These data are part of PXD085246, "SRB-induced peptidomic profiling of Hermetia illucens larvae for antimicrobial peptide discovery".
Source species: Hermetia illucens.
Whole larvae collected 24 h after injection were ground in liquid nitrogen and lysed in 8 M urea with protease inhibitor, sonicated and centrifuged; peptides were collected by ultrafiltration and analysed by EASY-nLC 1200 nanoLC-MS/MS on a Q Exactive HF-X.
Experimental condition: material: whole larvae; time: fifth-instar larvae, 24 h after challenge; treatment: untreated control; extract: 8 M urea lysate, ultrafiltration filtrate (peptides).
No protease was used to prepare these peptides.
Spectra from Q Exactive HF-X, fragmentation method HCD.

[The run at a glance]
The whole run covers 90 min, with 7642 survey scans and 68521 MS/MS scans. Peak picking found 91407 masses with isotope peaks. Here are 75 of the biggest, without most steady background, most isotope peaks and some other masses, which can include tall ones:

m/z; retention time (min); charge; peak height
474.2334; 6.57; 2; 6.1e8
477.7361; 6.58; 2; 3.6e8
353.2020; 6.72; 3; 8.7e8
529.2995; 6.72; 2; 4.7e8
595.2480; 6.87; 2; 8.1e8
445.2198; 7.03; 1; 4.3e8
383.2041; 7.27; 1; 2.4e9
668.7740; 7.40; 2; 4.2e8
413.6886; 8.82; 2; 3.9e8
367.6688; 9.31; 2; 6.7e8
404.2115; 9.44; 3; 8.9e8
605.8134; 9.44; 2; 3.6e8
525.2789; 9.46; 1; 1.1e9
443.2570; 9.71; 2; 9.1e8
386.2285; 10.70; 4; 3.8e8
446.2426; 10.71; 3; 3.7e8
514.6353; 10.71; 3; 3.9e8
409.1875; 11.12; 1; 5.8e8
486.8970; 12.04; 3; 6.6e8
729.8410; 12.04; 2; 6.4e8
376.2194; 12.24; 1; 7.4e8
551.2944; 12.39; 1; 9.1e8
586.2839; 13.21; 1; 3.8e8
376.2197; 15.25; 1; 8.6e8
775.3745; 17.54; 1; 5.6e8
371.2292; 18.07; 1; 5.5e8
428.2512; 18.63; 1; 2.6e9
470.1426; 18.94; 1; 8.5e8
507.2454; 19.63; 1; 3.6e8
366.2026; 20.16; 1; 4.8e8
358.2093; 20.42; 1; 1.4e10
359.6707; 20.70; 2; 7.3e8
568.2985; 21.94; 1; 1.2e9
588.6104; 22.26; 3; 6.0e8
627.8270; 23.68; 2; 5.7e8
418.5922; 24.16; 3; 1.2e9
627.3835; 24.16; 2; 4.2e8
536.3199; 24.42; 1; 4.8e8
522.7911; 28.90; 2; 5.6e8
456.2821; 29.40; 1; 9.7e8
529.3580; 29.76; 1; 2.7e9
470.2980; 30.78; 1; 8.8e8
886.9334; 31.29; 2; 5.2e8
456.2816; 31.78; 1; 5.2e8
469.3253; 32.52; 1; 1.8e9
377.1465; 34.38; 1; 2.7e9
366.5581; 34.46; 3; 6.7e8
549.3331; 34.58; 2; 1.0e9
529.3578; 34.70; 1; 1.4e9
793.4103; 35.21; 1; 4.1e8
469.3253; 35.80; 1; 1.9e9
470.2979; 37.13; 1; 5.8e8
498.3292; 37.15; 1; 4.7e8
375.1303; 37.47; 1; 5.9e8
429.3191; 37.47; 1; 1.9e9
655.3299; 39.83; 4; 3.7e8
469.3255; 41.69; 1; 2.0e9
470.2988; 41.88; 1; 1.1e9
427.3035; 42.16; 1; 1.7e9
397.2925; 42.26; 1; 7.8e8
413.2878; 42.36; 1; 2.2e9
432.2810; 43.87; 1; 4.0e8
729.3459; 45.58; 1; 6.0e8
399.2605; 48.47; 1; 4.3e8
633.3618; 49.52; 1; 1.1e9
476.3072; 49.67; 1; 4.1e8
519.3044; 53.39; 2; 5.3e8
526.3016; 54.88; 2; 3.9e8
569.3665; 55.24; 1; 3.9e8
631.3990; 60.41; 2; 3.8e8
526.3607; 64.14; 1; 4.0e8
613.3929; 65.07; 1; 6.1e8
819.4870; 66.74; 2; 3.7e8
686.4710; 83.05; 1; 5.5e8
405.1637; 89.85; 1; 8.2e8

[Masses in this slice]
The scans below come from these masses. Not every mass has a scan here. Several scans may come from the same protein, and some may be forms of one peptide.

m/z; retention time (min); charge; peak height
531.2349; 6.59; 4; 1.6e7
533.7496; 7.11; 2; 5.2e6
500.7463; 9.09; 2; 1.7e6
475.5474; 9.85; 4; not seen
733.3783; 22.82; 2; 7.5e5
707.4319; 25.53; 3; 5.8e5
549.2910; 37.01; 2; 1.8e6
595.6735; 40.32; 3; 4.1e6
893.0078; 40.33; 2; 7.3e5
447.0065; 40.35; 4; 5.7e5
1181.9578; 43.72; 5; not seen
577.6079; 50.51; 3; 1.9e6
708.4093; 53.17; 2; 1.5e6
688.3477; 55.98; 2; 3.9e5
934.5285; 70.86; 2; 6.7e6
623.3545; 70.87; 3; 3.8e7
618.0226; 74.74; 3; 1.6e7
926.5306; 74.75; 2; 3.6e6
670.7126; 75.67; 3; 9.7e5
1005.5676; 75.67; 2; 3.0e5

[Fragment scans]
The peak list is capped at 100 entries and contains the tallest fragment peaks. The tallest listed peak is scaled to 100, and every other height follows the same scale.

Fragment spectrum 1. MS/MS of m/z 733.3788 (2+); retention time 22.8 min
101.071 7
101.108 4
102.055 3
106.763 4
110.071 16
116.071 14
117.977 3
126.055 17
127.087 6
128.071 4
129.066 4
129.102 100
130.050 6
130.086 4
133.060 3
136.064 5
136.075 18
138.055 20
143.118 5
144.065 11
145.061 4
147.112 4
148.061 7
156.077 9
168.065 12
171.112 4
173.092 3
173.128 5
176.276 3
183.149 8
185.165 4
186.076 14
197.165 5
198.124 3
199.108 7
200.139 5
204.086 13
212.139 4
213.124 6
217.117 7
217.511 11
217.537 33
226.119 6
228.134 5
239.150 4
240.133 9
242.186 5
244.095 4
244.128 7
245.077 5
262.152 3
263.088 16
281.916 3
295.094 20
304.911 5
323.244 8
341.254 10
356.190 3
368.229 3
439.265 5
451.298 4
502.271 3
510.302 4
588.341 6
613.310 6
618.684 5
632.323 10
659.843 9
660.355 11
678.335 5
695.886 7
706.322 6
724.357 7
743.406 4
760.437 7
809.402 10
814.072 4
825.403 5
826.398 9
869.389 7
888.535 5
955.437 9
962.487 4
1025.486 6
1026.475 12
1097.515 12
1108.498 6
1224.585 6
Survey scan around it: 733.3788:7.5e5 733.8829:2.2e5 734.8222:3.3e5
Annotation:
y(1)	148.061
y(2)	263.088
y(6)	706.322
y(7)	869.389
y(10)	1224.585
b(2)	242.186
b(3)	341.254
b(6)	760.437
b(7)	888.535
y(1)-H2O	130.050
y(2)-H2O	245.077
b(3)-H2O	323.244
b(4)-H2O	451.298
b(6)-NH3	743.406
a(1)	101.108
imm. Q	101.071
imm. E	102.055
imm. Y	136.075
ID: KLVQQYKDSLDE (good)

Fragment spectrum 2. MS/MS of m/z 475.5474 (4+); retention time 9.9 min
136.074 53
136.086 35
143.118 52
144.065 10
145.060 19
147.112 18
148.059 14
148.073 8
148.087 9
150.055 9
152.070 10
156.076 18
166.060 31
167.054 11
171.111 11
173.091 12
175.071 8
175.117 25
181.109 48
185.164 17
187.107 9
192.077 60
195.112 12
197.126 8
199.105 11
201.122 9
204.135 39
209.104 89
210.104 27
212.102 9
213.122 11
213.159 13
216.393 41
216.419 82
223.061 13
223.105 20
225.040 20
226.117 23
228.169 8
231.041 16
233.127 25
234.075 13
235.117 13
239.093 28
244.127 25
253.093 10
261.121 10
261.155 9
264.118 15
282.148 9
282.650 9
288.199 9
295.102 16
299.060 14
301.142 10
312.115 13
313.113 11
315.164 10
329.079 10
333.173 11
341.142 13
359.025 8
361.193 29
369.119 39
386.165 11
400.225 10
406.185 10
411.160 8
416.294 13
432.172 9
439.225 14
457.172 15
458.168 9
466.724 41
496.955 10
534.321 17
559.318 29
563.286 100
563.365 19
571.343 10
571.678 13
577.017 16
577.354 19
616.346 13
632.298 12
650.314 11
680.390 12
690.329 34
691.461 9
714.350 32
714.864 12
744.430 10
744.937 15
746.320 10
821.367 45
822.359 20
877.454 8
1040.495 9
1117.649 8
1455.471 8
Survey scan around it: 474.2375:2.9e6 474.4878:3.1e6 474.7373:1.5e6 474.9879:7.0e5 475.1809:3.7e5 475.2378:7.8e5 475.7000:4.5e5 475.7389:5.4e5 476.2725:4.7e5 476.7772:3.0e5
Annotation:
y(1)	175.117
y(2)	288.199
y(3)	416.294
y(4)	563.365
y(5)	691.461
y(9)	1117.649
y(9)++	559.318
y(10)++	616.346
y(11)++	680.390
y(12)++	744.430
y(13)+++	534.321
y(14)+++	577.017
b(2)	171.111
a(2)	143.118
y(14)+++ isotope	577.354
y(12)++ isotope	744.937
ID: AVKIKKNPNNTKFKIR (good)

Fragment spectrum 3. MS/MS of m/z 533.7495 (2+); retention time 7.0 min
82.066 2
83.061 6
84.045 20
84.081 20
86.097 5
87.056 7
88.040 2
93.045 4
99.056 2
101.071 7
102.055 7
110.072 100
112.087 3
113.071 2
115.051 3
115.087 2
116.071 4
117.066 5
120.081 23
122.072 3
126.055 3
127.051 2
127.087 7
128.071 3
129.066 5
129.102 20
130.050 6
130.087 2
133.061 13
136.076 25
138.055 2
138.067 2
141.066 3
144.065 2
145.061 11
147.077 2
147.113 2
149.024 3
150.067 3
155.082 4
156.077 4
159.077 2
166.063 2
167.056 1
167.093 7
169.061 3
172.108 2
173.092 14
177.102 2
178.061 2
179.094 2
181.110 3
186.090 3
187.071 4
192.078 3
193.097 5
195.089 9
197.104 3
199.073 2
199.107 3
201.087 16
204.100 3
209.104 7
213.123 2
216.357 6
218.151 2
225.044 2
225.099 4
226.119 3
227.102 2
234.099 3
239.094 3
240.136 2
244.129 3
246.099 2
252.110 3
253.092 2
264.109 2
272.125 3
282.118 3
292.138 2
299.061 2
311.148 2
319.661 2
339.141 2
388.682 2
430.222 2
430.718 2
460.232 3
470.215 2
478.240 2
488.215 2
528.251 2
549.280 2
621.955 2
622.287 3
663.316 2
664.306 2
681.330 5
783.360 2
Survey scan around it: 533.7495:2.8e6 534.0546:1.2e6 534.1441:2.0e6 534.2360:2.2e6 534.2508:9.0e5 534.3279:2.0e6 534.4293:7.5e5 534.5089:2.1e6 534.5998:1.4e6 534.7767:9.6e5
Annotation: -
ID: none found

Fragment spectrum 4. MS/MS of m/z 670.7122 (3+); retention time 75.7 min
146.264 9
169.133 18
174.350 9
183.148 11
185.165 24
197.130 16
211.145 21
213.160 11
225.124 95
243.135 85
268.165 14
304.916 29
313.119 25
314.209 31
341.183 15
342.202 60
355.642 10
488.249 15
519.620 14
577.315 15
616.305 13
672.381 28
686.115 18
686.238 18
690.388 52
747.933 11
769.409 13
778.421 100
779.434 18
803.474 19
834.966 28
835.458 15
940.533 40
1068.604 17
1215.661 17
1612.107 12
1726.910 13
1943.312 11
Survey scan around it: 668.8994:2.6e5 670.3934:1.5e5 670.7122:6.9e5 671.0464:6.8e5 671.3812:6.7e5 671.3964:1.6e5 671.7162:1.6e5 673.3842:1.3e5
Annotation:
y(5)	577.315
y(6)	690.388
y(7)	803.474
y(8)	940.533
y(9)	1068.604
y(10)	1215.661
y(11)++	672.381
y(13)++	778.421
y(14)++	834.966
b(2)	243.135
b(3)	342.202
y(13)-H2O++	769.409
b(2)-H2O	225.124
a(3)	314.209
internal-IP-CO	183.148
internal-LV-CO	185.165
internal-IP	211.145
internal-LV	213.160
internal-PDK	341.183
internal-PDKF	488.249
internal-PDKFQ	616.305
ID: [Acetyl]-SLVIPDKFQHILRIMGT (firm)

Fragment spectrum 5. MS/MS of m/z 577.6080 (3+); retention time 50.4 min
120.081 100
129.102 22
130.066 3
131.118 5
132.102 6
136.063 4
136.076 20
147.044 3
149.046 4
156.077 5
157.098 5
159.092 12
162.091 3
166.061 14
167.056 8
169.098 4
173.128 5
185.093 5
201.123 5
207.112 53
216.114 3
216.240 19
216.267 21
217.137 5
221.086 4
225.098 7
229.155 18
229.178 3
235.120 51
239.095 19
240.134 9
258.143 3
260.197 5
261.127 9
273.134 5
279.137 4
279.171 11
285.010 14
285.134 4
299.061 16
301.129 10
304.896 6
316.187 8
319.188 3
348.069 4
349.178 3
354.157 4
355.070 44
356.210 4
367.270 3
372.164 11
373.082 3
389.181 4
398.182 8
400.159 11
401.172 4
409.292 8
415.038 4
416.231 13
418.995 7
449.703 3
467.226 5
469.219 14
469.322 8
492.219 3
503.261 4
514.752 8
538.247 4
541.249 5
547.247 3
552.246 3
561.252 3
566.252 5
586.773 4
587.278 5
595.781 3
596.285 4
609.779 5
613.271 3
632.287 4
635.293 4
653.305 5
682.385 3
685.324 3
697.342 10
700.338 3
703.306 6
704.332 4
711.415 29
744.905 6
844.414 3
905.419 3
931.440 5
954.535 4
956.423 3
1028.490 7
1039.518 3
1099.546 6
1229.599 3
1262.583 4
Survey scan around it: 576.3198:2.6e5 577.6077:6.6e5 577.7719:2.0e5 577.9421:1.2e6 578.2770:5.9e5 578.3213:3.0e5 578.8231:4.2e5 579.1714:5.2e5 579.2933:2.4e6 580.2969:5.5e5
Annotation:
y(1)	132.102
y(2)	279.171
y(3)	416.231
y(4)	503.261
y(6)	697.342
y(6)++	349.178
y(7)	844.414
y(8)	931.440
y(9)	1028.490
y(9)++	514.752
y(10)	1099.546
y(11)	1262.583
y(12)++	700.338
y(12)+++	467.226
b(4)	469.219
b(5)	632.287
b(6)	703.306
a(2)	207.112
internal-HYA	372.164
internal-PSFG	389.181
internal-PHY	398.182
internal-PSFGHS	613.271
internal-PHYAPS	653.305
imm. F	120.081
imm. Y	136.076
ID: SFPHYAPSFGHSHFL (firm)

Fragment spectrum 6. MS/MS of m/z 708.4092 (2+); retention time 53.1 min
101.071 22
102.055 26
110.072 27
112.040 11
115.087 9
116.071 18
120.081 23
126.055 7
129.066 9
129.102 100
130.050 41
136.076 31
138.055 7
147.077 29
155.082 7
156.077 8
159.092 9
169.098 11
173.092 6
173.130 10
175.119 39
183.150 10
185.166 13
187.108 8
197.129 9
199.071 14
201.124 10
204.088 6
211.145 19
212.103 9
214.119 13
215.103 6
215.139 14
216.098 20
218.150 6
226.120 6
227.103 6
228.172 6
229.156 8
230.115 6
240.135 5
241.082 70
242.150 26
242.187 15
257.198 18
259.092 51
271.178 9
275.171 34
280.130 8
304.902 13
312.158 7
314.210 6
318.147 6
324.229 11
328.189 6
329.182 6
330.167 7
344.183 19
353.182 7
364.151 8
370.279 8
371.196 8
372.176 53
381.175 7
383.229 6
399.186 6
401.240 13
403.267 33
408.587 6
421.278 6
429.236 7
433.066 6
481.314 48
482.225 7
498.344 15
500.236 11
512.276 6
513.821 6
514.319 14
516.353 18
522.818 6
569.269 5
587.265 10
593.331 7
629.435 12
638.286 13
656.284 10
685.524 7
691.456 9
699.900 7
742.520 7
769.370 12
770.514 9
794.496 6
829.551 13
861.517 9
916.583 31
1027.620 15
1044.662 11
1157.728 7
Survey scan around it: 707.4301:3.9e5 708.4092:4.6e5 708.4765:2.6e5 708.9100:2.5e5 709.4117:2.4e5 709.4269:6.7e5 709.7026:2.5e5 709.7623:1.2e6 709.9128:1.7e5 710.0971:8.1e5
Annotation:
y(1)	147.077
y(2)	275.171
y(3)	403.267
y(4)	516.353
y(5)	629.435
y(6)	742.520
y(7)	829.551
y(8)	916.583
y(10)	1157.728
b(1)	130.050
b(2)	259.092
b(3)	372.176
b(4)	500.236
b(5)	587.265
y(1)-H2O	129.066
y(4)-H2O	498.344
y(9)-NH3	1027.620
y(9)-H2O++	513.821
b(2)-H2O	241.082
b(4)-H2O	482.225
b(6)-H2O	656.284
b(7)-H2O	769.370
a(1)	102.055
a(3)	344.183
parent-NH3++	699.900
internal-SLL	314.210
internal-LQS	329.182
internal-ELQ-H2O	353.182
internal-LKK	370.279
internal-ELQ	371.196
internal-SSLL	401.240
imm. Q	101.071
ID: [Acetyl]-SELQSSLLLKKQ (firm)

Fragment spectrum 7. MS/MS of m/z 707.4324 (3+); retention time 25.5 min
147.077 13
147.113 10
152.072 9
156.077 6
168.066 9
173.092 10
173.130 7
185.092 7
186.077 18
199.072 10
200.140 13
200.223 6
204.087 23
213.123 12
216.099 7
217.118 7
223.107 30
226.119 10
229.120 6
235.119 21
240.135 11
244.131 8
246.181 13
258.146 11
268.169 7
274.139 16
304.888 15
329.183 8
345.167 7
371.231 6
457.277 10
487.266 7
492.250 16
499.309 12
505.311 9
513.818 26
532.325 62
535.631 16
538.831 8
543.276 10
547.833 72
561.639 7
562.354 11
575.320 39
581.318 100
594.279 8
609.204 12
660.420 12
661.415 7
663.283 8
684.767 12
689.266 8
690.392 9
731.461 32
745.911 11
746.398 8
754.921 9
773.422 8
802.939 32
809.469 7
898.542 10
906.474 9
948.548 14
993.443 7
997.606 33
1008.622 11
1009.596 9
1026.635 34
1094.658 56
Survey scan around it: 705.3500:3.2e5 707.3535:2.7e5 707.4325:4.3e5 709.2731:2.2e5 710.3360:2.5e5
Annotation:
y(1)	147.113
y(2)	246.181
y(9)	997.606
y(9)++	499.309
y(10)	1094.658
y(10)++	547.833
b(2)	200.140
b(3)	329.183
b(4)	457.277
b(9)	1026.635
b(9)++	513.818
y(10)-H2O++	538.831
b(9)-H2O	1008.622
b(9)-NH3	1009.596
b(9)-NH3++	505.311
internal-PGL	268.169
internal-EKL	371.231
ID: KAEKLKQSLPPGLQVKEVK (good)

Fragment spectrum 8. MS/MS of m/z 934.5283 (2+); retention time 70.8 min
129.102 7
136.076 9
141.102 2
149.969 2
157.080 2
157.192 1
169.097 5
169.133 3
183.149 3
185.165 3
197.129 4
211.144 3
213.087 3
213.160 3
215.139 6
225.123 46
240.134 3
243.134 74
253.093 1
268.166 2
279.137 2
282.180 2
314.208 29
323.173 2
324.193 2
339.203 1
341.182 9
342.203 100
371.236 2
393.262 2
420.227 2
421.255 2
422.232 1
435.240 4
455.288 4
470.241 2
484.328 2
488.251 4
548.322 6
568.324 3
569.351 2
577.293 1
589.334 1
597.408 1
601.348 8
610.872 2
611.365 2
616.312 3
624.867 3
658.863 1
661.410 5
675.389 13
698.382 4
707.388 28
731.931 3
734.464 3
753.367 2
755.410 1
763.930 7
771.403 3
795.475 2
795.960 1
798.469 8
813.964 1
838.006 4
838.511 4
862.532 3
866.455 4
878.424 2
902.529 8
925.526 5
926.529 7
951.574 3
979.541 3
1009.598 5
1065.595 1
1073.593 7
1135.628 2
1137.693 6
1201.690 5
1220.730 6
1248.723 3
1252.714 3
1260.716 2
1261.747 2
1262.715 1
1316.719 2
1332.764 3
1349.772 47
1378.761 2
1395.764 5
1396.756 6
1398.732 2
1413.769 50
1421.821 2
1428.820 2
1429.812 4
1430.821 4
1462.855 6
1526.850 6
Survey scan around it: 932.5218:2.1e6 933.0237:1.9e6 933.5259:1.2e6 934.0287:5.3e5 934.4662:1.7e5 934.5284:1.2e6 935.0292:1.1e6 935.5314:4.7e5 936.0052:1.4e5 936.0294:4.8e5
Relative to scan 4, this peptide measures about 142.07 Da lighter. Recurring here: scan 4's b(2) and b(3). Moved by the same mass: scan 4's y(5) to 435.240 (y(3) here), y(6) to 548.322 (y(4) here), y(7) to 661.410 (y(5) here), y(8) to 798.469 (y(6) here), y(9) to 926.529 (y(7) here).
Annotation:
y(2)	279.137
y(3)	435.240
y(4)	548.322
y(5)	661.410
y(6)	798.469
y(7)	926.529
y(8)	1073.593
y(9)	1201.690
y(9)++	601.348
y(10)	1316.719
y(10)++	658.863
y(11)	1413.769
y(11)++	707.388
y(12)	1526.850
y(12)++	763.930
b(2)	243.134
b(3)	342.203
b(4)	455.288
y(4)-CH4SO	484.328
y(5)-CH4SO	597.408
y(6)-CH4SO	734.464
y(7)-CH4SO	862.532
y(8)-CH4SO	1009.598
y(9)-CH4SO	1137.693
y(9)-CH4SO++	569.351
y(10)-CH4SO	1252.714
y(11)-CH4SO	1349.772
y(11)-H2O	1395.764
y(11)-CH4SO++	675.389
y(11)-H2O++	698.382
y(12)-CH4SO	1462.855
y(12)-CH4SO++	731.931
y(12)-NH3++	755.410
b(2)-H2O	225.123
b(3)-H2O	324.193
a(2)	215.139
a(3)	314.208
parent-CH4SO++	902.529
parent-H2O++	925.526
internal-IP-CO	183.149
internal-LV-CO	185.165
internal-IP	211.144
internal-PD	213.087
internal-LV	213.160
internal-PDK	341.182
internal-PDKF	488.251
internal-PDKFQ	616.312
internal-PDKFQH	753.367
y(11)-H2O isotope	1396.756
ID: [Acetyl]-SLVIPDKFQHILRIM[Oxidation] (firm)

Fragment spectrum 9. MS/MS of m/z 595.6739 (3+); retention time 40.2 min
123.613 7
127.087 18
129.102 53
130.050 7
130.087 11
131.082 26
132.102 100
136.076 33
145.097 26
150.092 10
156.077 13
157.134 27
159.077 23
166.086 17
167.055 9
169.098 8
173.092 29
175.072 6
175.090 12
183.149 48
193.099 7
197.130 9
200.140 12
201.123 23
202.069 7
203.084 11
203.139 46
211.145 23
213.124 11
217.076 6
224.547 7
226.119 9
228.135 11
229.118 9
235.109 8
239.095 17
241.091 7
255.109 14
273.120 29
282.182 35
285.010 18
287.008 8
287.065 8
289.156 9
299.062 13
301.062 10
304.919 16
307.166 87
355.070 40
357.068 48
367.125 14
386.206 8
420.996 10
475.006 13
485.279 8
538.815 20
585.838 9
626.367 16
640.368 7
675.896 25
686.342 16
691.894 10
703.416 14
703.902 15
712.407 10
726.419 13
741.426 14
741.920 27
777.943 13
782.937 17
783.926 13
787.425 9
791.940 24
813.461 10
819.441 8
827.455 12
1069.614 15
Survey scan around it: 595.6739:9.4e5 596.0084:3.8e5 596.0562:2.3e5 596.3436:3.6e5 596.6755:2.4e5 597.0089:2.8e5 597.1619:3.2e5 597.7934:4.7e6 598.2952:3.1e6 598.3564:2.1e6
Annotation:
y(1)	132.102
y(2)	203.139
b(2)	159.077
b(3)	273.120
b(4)	386.206
b(7)	686.342
b(10)	1069.614
b(12)++	640.368
b(13)++	675.896
b(14)++	741.426
b(15)++	791.940
b(16)++	827.455
y(13)-NH3++	691.894
b(3)-H2O	255.109
b(15)-H2O++	782.937
a(2)	131.082
internal-PIA	282.182
ID: GTNIDGKRKVPIAMTAI (firm)

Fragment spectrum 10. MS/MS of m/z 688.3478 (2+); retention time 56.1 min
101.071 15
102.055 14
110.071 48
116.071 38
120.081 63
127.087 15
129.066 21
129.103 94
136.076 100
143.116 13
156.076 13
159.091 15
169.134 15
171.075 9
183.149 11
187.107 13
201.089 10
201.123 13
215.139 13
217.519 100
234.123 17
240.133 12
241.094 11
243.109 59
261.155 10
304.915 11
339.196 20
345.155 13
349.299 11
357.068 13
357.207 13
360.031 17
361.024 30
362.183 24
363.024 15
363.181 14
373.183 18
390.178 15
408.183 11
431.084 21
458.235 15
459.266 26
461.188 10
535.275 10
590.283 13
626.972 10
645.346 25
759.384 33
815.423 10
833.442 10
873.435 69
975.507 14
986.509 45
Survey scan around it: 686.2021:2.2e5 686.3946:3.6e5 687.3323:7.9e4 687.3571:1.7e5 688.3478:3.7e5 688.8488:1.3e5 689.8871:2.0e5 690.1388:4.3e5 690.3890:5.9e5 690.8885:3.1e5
Annotation:
y(4)	459.266
y(5)	645.346
y(6)	759.384
y(7)	873.435
y(8)	986.509
b(2)	129.066
b(3)	243.109
b(4)	390.178
a(2)	101.071
a(4)	362.183
imm. F	120.081
imm. W	159.091
ID: AGNFLNNWNRVA (firm)

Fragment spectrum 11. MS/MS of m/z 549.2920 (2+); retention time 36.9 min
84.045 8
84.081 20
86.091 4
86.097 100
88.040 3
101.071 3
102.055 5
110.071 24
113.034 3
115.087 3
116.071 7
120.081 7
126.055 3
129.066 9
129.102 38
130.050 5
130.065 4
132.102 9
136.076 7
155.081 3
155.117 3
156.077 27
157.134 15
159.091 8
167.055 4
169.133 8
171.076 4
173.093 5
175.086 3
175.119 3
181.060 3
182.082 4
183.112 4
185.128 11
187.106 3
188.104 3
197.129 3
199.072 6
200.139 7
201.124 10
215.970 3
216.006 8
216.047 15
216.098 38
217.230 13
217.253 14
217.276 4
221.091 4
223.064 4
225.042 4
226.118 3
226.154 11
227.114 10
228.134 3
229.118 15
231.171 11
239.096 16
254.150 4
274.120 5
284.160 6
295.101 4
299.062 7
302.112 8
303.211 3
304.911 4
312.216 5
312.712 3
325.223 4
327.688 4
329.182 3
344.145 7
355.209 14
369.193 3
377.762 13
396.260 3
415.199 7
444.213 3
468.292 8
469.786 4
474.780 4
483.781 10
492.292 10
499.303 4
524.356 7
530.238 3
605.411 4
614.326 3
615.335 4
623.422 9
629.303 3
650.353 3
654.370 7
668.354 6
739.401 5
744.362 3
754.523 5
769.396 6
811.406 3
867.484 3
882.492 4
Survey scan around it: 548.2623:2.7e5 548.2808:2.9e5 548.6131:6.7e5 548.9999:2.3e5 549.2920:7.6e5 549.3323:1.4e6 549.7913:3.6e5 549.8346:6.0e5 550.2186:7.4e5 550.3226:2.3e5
Annotation:
y(1)	156.077
y(2)	227.114
y(3)	355.209
y(4)	468.292
y(5)	654.370
y(5)++	327.688
y(6)	769.396
y(7)	882.492
b(2)	216.098
b(3)	329.182
b(4)	444.213
b(2)-NH3	199.072
a(2)	188.104
internal-LDW	415.199
internal-WIKA	499.303
imm. K-NH3	84.081
imm. L/I	86.097
imm. D	88.040
imm. H	110.071
imm. W	159.091
ID: TNLDWIKAH (firm)

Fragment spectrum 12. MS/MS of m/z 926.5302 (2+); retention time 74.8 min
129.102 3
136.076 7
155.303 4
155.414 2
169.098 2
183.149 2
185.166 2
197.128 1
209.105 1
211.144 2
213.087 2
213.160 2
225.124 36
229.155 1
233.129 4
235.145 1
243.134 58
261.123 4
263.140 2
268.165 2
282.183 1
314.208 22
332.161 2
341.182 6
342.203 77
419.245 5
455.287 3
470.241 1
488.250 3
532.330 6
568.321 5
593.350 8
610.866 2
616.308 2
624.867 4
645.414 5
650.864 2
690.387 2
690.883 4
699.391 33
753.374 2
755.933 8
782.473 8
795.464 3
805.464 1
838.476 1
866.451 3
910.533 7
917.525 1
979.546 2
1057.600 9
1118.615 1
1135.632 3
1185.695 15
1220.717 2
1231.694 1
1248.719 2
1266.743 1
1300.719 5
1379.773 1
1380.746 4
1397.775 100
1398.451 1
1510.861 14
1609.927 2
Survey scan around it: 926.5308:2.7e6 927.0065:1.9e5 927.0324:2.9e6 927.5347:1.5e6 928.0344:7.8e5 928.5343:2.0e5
Relative to scan 8, the neutral mass is about 16.00 Da lighter. Recurring here: that scan's b(2), b(3) and b(4). Shifted by that mass: that scan's y(2) to 263.140, y(3) to 419.245, y(4) to 532.330, y(5) to 645.414, y(6) to 782.473.
Annotation:
y(2)	263.140
y(3)	419.245
y(4)	532.330
y(5)	645.414
y(6)	782.473
y(7)	910.533
y(8)	1057.600
y(9)	1185.695
y(9)++	593.350
y(10)	1300.719
y(10)++	650.864
y(11)	1397.775
y(11)++	699.391
y(12)	1510.861
y(12)++	755.933
y(13)	1609.927
y(13)++	805.464
b(2)	243.134
b(3)	342.203
b(4)	455.287
b(7)	795.464
y(11)-H2O	1379.773
y(11)-NH3	1380.746
y(11)-H2O++	690.387
y(11)-NH3++	690.883
b(2)-H2O	225.124
a(3)	314.208
parent-H2O++	917.525
internal-IP-CO	183.149
internal-LV-CO	185.166
internal-IP	211.144
internal-PD	213.087
internal-LV	213.160
internal-PDK	341.182
internal-PDKF	488.250
internal-PDKFQ	616.308
internal-PDKFQH	753.374
ID: [Acetyl]-SLVIPDKFQHILRIM (firm)

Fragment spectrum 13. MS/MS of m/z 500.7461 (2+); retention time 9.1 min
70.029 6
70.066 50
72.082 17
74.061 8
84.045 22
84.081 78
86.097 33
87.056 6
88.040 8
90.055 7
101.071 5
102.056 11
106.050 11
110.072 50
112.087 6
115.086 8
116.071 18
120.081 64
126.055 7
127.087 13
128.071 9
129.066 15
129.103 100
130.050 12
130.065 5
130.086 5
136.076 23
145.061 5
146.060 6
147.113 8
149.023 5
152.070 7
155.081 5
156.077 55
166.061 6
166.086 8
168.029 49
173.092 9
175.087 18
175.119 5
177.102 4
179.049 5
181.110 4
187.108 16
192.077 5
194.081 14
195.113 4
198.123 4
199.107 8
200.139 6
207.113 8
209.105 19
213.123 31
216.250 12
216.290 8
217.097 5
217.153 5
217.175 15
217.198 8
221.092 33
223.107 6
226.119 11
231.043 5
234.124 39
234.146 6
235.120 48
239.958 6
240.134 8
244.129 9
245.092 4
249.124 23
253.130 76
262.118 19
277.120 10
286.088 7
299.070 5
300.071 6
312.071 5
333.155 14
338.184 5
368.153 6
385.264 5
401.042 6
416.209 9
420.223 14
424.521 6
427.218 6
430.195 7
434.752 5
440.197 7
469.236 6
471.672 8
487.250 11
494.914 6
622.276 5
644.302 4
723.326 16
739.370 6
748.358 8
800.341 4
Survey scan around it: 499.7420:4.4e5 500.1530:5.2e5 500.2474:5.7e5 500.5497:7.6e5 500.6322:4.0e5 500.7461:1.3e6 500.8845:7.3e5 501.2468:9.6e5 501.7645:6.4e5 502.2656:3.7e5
Annotation:
y(1)	156.077
y(2)	253.130
y(3)	368.153
y(7)	739.370
b(2)	262.118
b(3)	333.155
b(7)	748.358
y(2)-H2O	235.120
b(2)-NH3	245.092
a(1)	87.056
a(2)	234.124
internal-ATA-H2O	226.119
internal-ATA	244.129
imm. P	70.066
imm. T	74.061
imm. K-NH3	84.081
imm. D	88.040
imm. H	110.072
imm. F	120.081
ID: NFATAKDPH (good)

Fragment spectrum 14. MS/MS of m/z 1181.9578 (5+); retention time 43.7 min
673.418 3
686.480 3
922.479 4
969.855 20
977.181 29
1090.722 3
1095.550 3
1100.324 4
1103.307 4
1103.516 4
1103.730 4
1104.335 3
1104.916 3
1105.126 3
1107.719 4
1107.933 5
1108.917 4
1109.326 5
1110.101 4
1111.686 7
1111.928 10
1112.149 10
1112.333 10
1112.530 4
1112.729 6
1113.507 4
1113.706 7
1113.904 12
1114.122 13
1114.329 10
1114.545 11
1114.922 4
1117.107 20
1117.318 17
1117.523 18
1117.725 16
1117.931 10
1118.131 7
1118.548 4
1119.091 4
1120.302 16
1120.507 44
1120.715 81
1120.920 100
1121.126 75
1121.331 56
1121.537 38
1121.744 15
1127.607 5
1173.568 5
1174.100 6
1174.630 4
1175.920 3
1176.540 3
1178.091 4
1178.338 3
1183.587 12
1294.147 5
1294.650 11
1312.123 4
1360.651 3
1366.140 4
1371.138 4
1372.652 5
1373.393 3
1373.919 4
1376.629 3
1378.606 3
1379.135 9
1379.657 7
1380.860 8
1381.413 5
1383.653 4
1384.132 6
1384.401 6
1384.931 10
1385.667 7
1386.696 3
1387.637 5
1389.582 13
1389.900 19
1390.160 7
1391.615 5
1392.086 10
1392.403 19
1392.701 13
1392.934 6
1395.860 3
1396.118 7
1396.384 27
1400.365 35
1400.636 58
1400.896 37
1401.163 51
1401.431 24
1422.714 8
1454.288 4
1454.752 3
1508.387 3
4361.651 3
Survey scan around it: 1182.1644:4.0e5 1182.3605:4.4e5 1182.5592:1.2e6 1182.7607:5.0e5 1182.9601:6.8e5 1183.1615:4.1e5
Annotation: -
ID: no reliable match

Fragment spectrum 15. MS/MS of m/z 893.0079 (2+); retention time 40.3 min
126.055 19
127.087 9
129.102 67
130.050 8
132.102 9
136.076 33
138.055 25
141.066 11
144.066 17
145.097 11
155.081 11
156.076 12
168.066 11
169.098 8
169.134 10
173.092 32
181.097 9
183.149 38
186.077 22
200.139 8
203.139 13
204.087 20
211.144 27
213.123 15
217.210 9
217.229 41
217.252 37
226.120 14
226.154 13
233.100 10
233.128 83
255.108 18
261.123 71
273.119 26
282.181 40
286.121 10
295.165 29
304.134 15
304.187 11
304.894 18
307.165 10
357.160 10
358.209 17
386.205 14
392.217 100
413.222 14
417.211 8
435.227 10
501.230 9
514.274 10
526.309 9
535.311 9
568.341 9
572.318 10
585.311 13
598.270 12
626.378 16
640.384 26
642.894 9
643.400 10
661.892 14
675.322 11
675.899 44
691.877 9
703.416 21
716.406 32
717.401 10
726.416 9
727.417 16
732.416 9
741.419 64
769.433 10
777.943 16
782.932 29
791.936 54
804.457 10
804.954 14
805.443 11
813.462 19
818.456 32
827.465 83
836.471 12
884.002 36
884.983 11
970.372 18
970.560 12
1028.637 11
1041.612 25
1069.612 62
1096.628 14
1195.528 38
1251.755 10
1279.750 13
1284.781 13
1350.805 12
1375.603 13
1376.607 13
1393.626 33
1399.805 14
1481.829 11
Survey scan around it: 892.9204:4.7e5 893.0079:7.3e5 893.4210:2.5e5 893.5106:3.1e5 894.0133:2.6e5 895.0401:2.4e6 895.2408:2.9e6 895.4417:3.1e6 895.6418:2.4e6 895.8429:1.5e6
The same neutral mass as scan 9, at another charge and at about the same time. The peaks in common include that scan's b(4), b(10), b(13)++, b(14)++, b(15)++, b(16)++, y(1) and y(2).
Annotation:
y(1)	132.102
y(2)	203.139
y(3)	304.187
y(4)	435.227
y(7)	716.406
y(12)	1284.781
y(12)++	642.894
y(13)	1399.805
b(3)	273.119
b(4)	386.205
b(5)	501.230
b(9)	970.560
b(10)	1069.612
b(10)++	535.311
b(12)	1279.750
b(12)++	640.384
b(13)	1350.805
b(13)++	675.899
b(14)	1481.829
b(14)++	741.419
b(15)++	791.936
b(16)++	827.465
y(4)-H2O	417.211
y(15)-H2O++	804.954
b(2)-H2O	141.066
b(3)-H2O	255.108
b(8)-NH3++	413.222
b(10)-H2O++	526.309
b(14)-H2O++	732.416
b(15)-H2O++	782.932
b(16)-H2O++	818.456
a(4)	358.209
a(10)	1041.612
a(12)	1251.755
parent-H2O++	884.002
internal-PIA	282.181
internal-AMT-H2O	286.121
internal-AMT	304.134
internal-PIAMT	514.274
internal-PIAMTA	585.311
y(12)++ isotope	643.400
ID: GTNIDGKRKVPIAMTAI (firm)

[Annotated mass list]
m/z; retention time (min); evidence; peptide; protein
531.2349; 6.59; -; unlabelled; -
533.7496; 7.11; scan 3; unlabelled; -
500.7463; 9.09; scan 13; NFATAKDPH; Aminopeptidase N (A0A7R8V1M3)
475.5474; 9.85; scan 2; AVKIKKNPNNTKFKIR; Large ribosomal subunit protein eL38 (A0A7R8YLR4)
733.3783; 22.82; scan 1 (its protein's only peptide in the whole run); KLVQQYKDSLDE; Medium-chain acyl-CoA ligase ACSF2, mitochondrial (A0A7R8YRM7) (rests on one peptide)
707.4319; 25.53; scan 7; KAEKLKQSLPPGLQVKEVK; Large ribosomal subunit protein eL38 (A0A7R8YLR4)
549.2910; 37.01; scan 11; TNLDWIKAH; Aminopeptidase N (A0A7R8V1M3)
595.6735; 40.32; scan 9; GTNIDGKRKVPIAMTAI; Small ribosomal subunit protein uS13 (A0A7R8UZS3)
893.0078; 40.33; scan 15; GTNIDGKRKVPIAMTAI; Small ribosomal subunit protein uS13 (A0A7R8UZS3)
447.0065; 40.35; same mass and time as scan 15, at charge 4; GTNIDGKRKVPIAMTAI; Small ribosomal subunit protein uS13 (A0A7R8UZS3)
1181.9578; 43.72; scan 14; unlabelled; -
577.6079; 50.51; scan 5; SFPHYAPSFGHSHFL; Uncharacterized protein (A0A7R8UKV2)
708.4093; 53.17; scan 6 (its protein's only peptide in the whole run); [Acetyl]-SELQSSLLLKKQ; E2 ubiquitin-conjugating enzyme (A0A7R8V4U7) (rests on one peptide)
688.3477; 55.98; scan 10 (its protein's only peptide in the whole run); AGNFLNNWNRVA; Probable enoyl-CoA hydratase, mitochondrial (A0A7R8UWX9) (rests on one peptide)
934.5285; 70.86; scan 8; [Acetyl]-SLVIPDKFQHILRIM[Oxidation]; Small ribosomal subunit protein uS13 (A0A7R8UZS3)
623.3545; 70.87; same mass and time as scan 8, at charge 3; [Acetyl]-SLVIPDKFQHILRIM[Oxidation]; Small ribosomal subunit protein uS13 (A0A7R8UZS3)
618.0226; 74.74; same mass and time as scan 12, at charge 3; [Acetyl]-SLVIPDKFQHILRIM; Small ribosomal subunit protein uS13 (A0A7R8UZS3)
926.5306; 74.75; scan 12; [Acetyl]-SLVIPDKFQHILRIM; Small ribosomal subunit protein uS13 (A0A7R8UZS3)
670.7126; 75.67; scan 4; [Acetyl]-SLVIPDKFQHILRIMGT; Small ribosomal subunit protein uS13 (A0A7R8UZS3)
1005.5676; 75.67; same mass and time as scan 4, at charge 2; [Acetyl]-SLVIPDKFQHILRIMGT; Small ribosomal subunit protein uS13 (A0A7R8UZS3)

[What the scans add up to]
- Scans 2 and 7: 2 peptides of Large ribosomal subunit protein eL38 (HERILL_LOCUS62, A0A7R8YLR4). These scans cover residues 76-91 and 106-124 of its 124 residues.
- Scans 4, 8, 9, 12 and 15: 3 peptides of Small ribosomal subunit protein uS13 (HERILL_LOCUS12126, A0A7R8UZS3). These scans cover residues 2-33 of its 152 residues.
- Scans 11 and 13: 2 peptides of Aminopeptidase N (HERILL_LOCUS12509, A0A7R8V1M3). These scans cover residues 542-550 and 909-917 of its 1733 residues.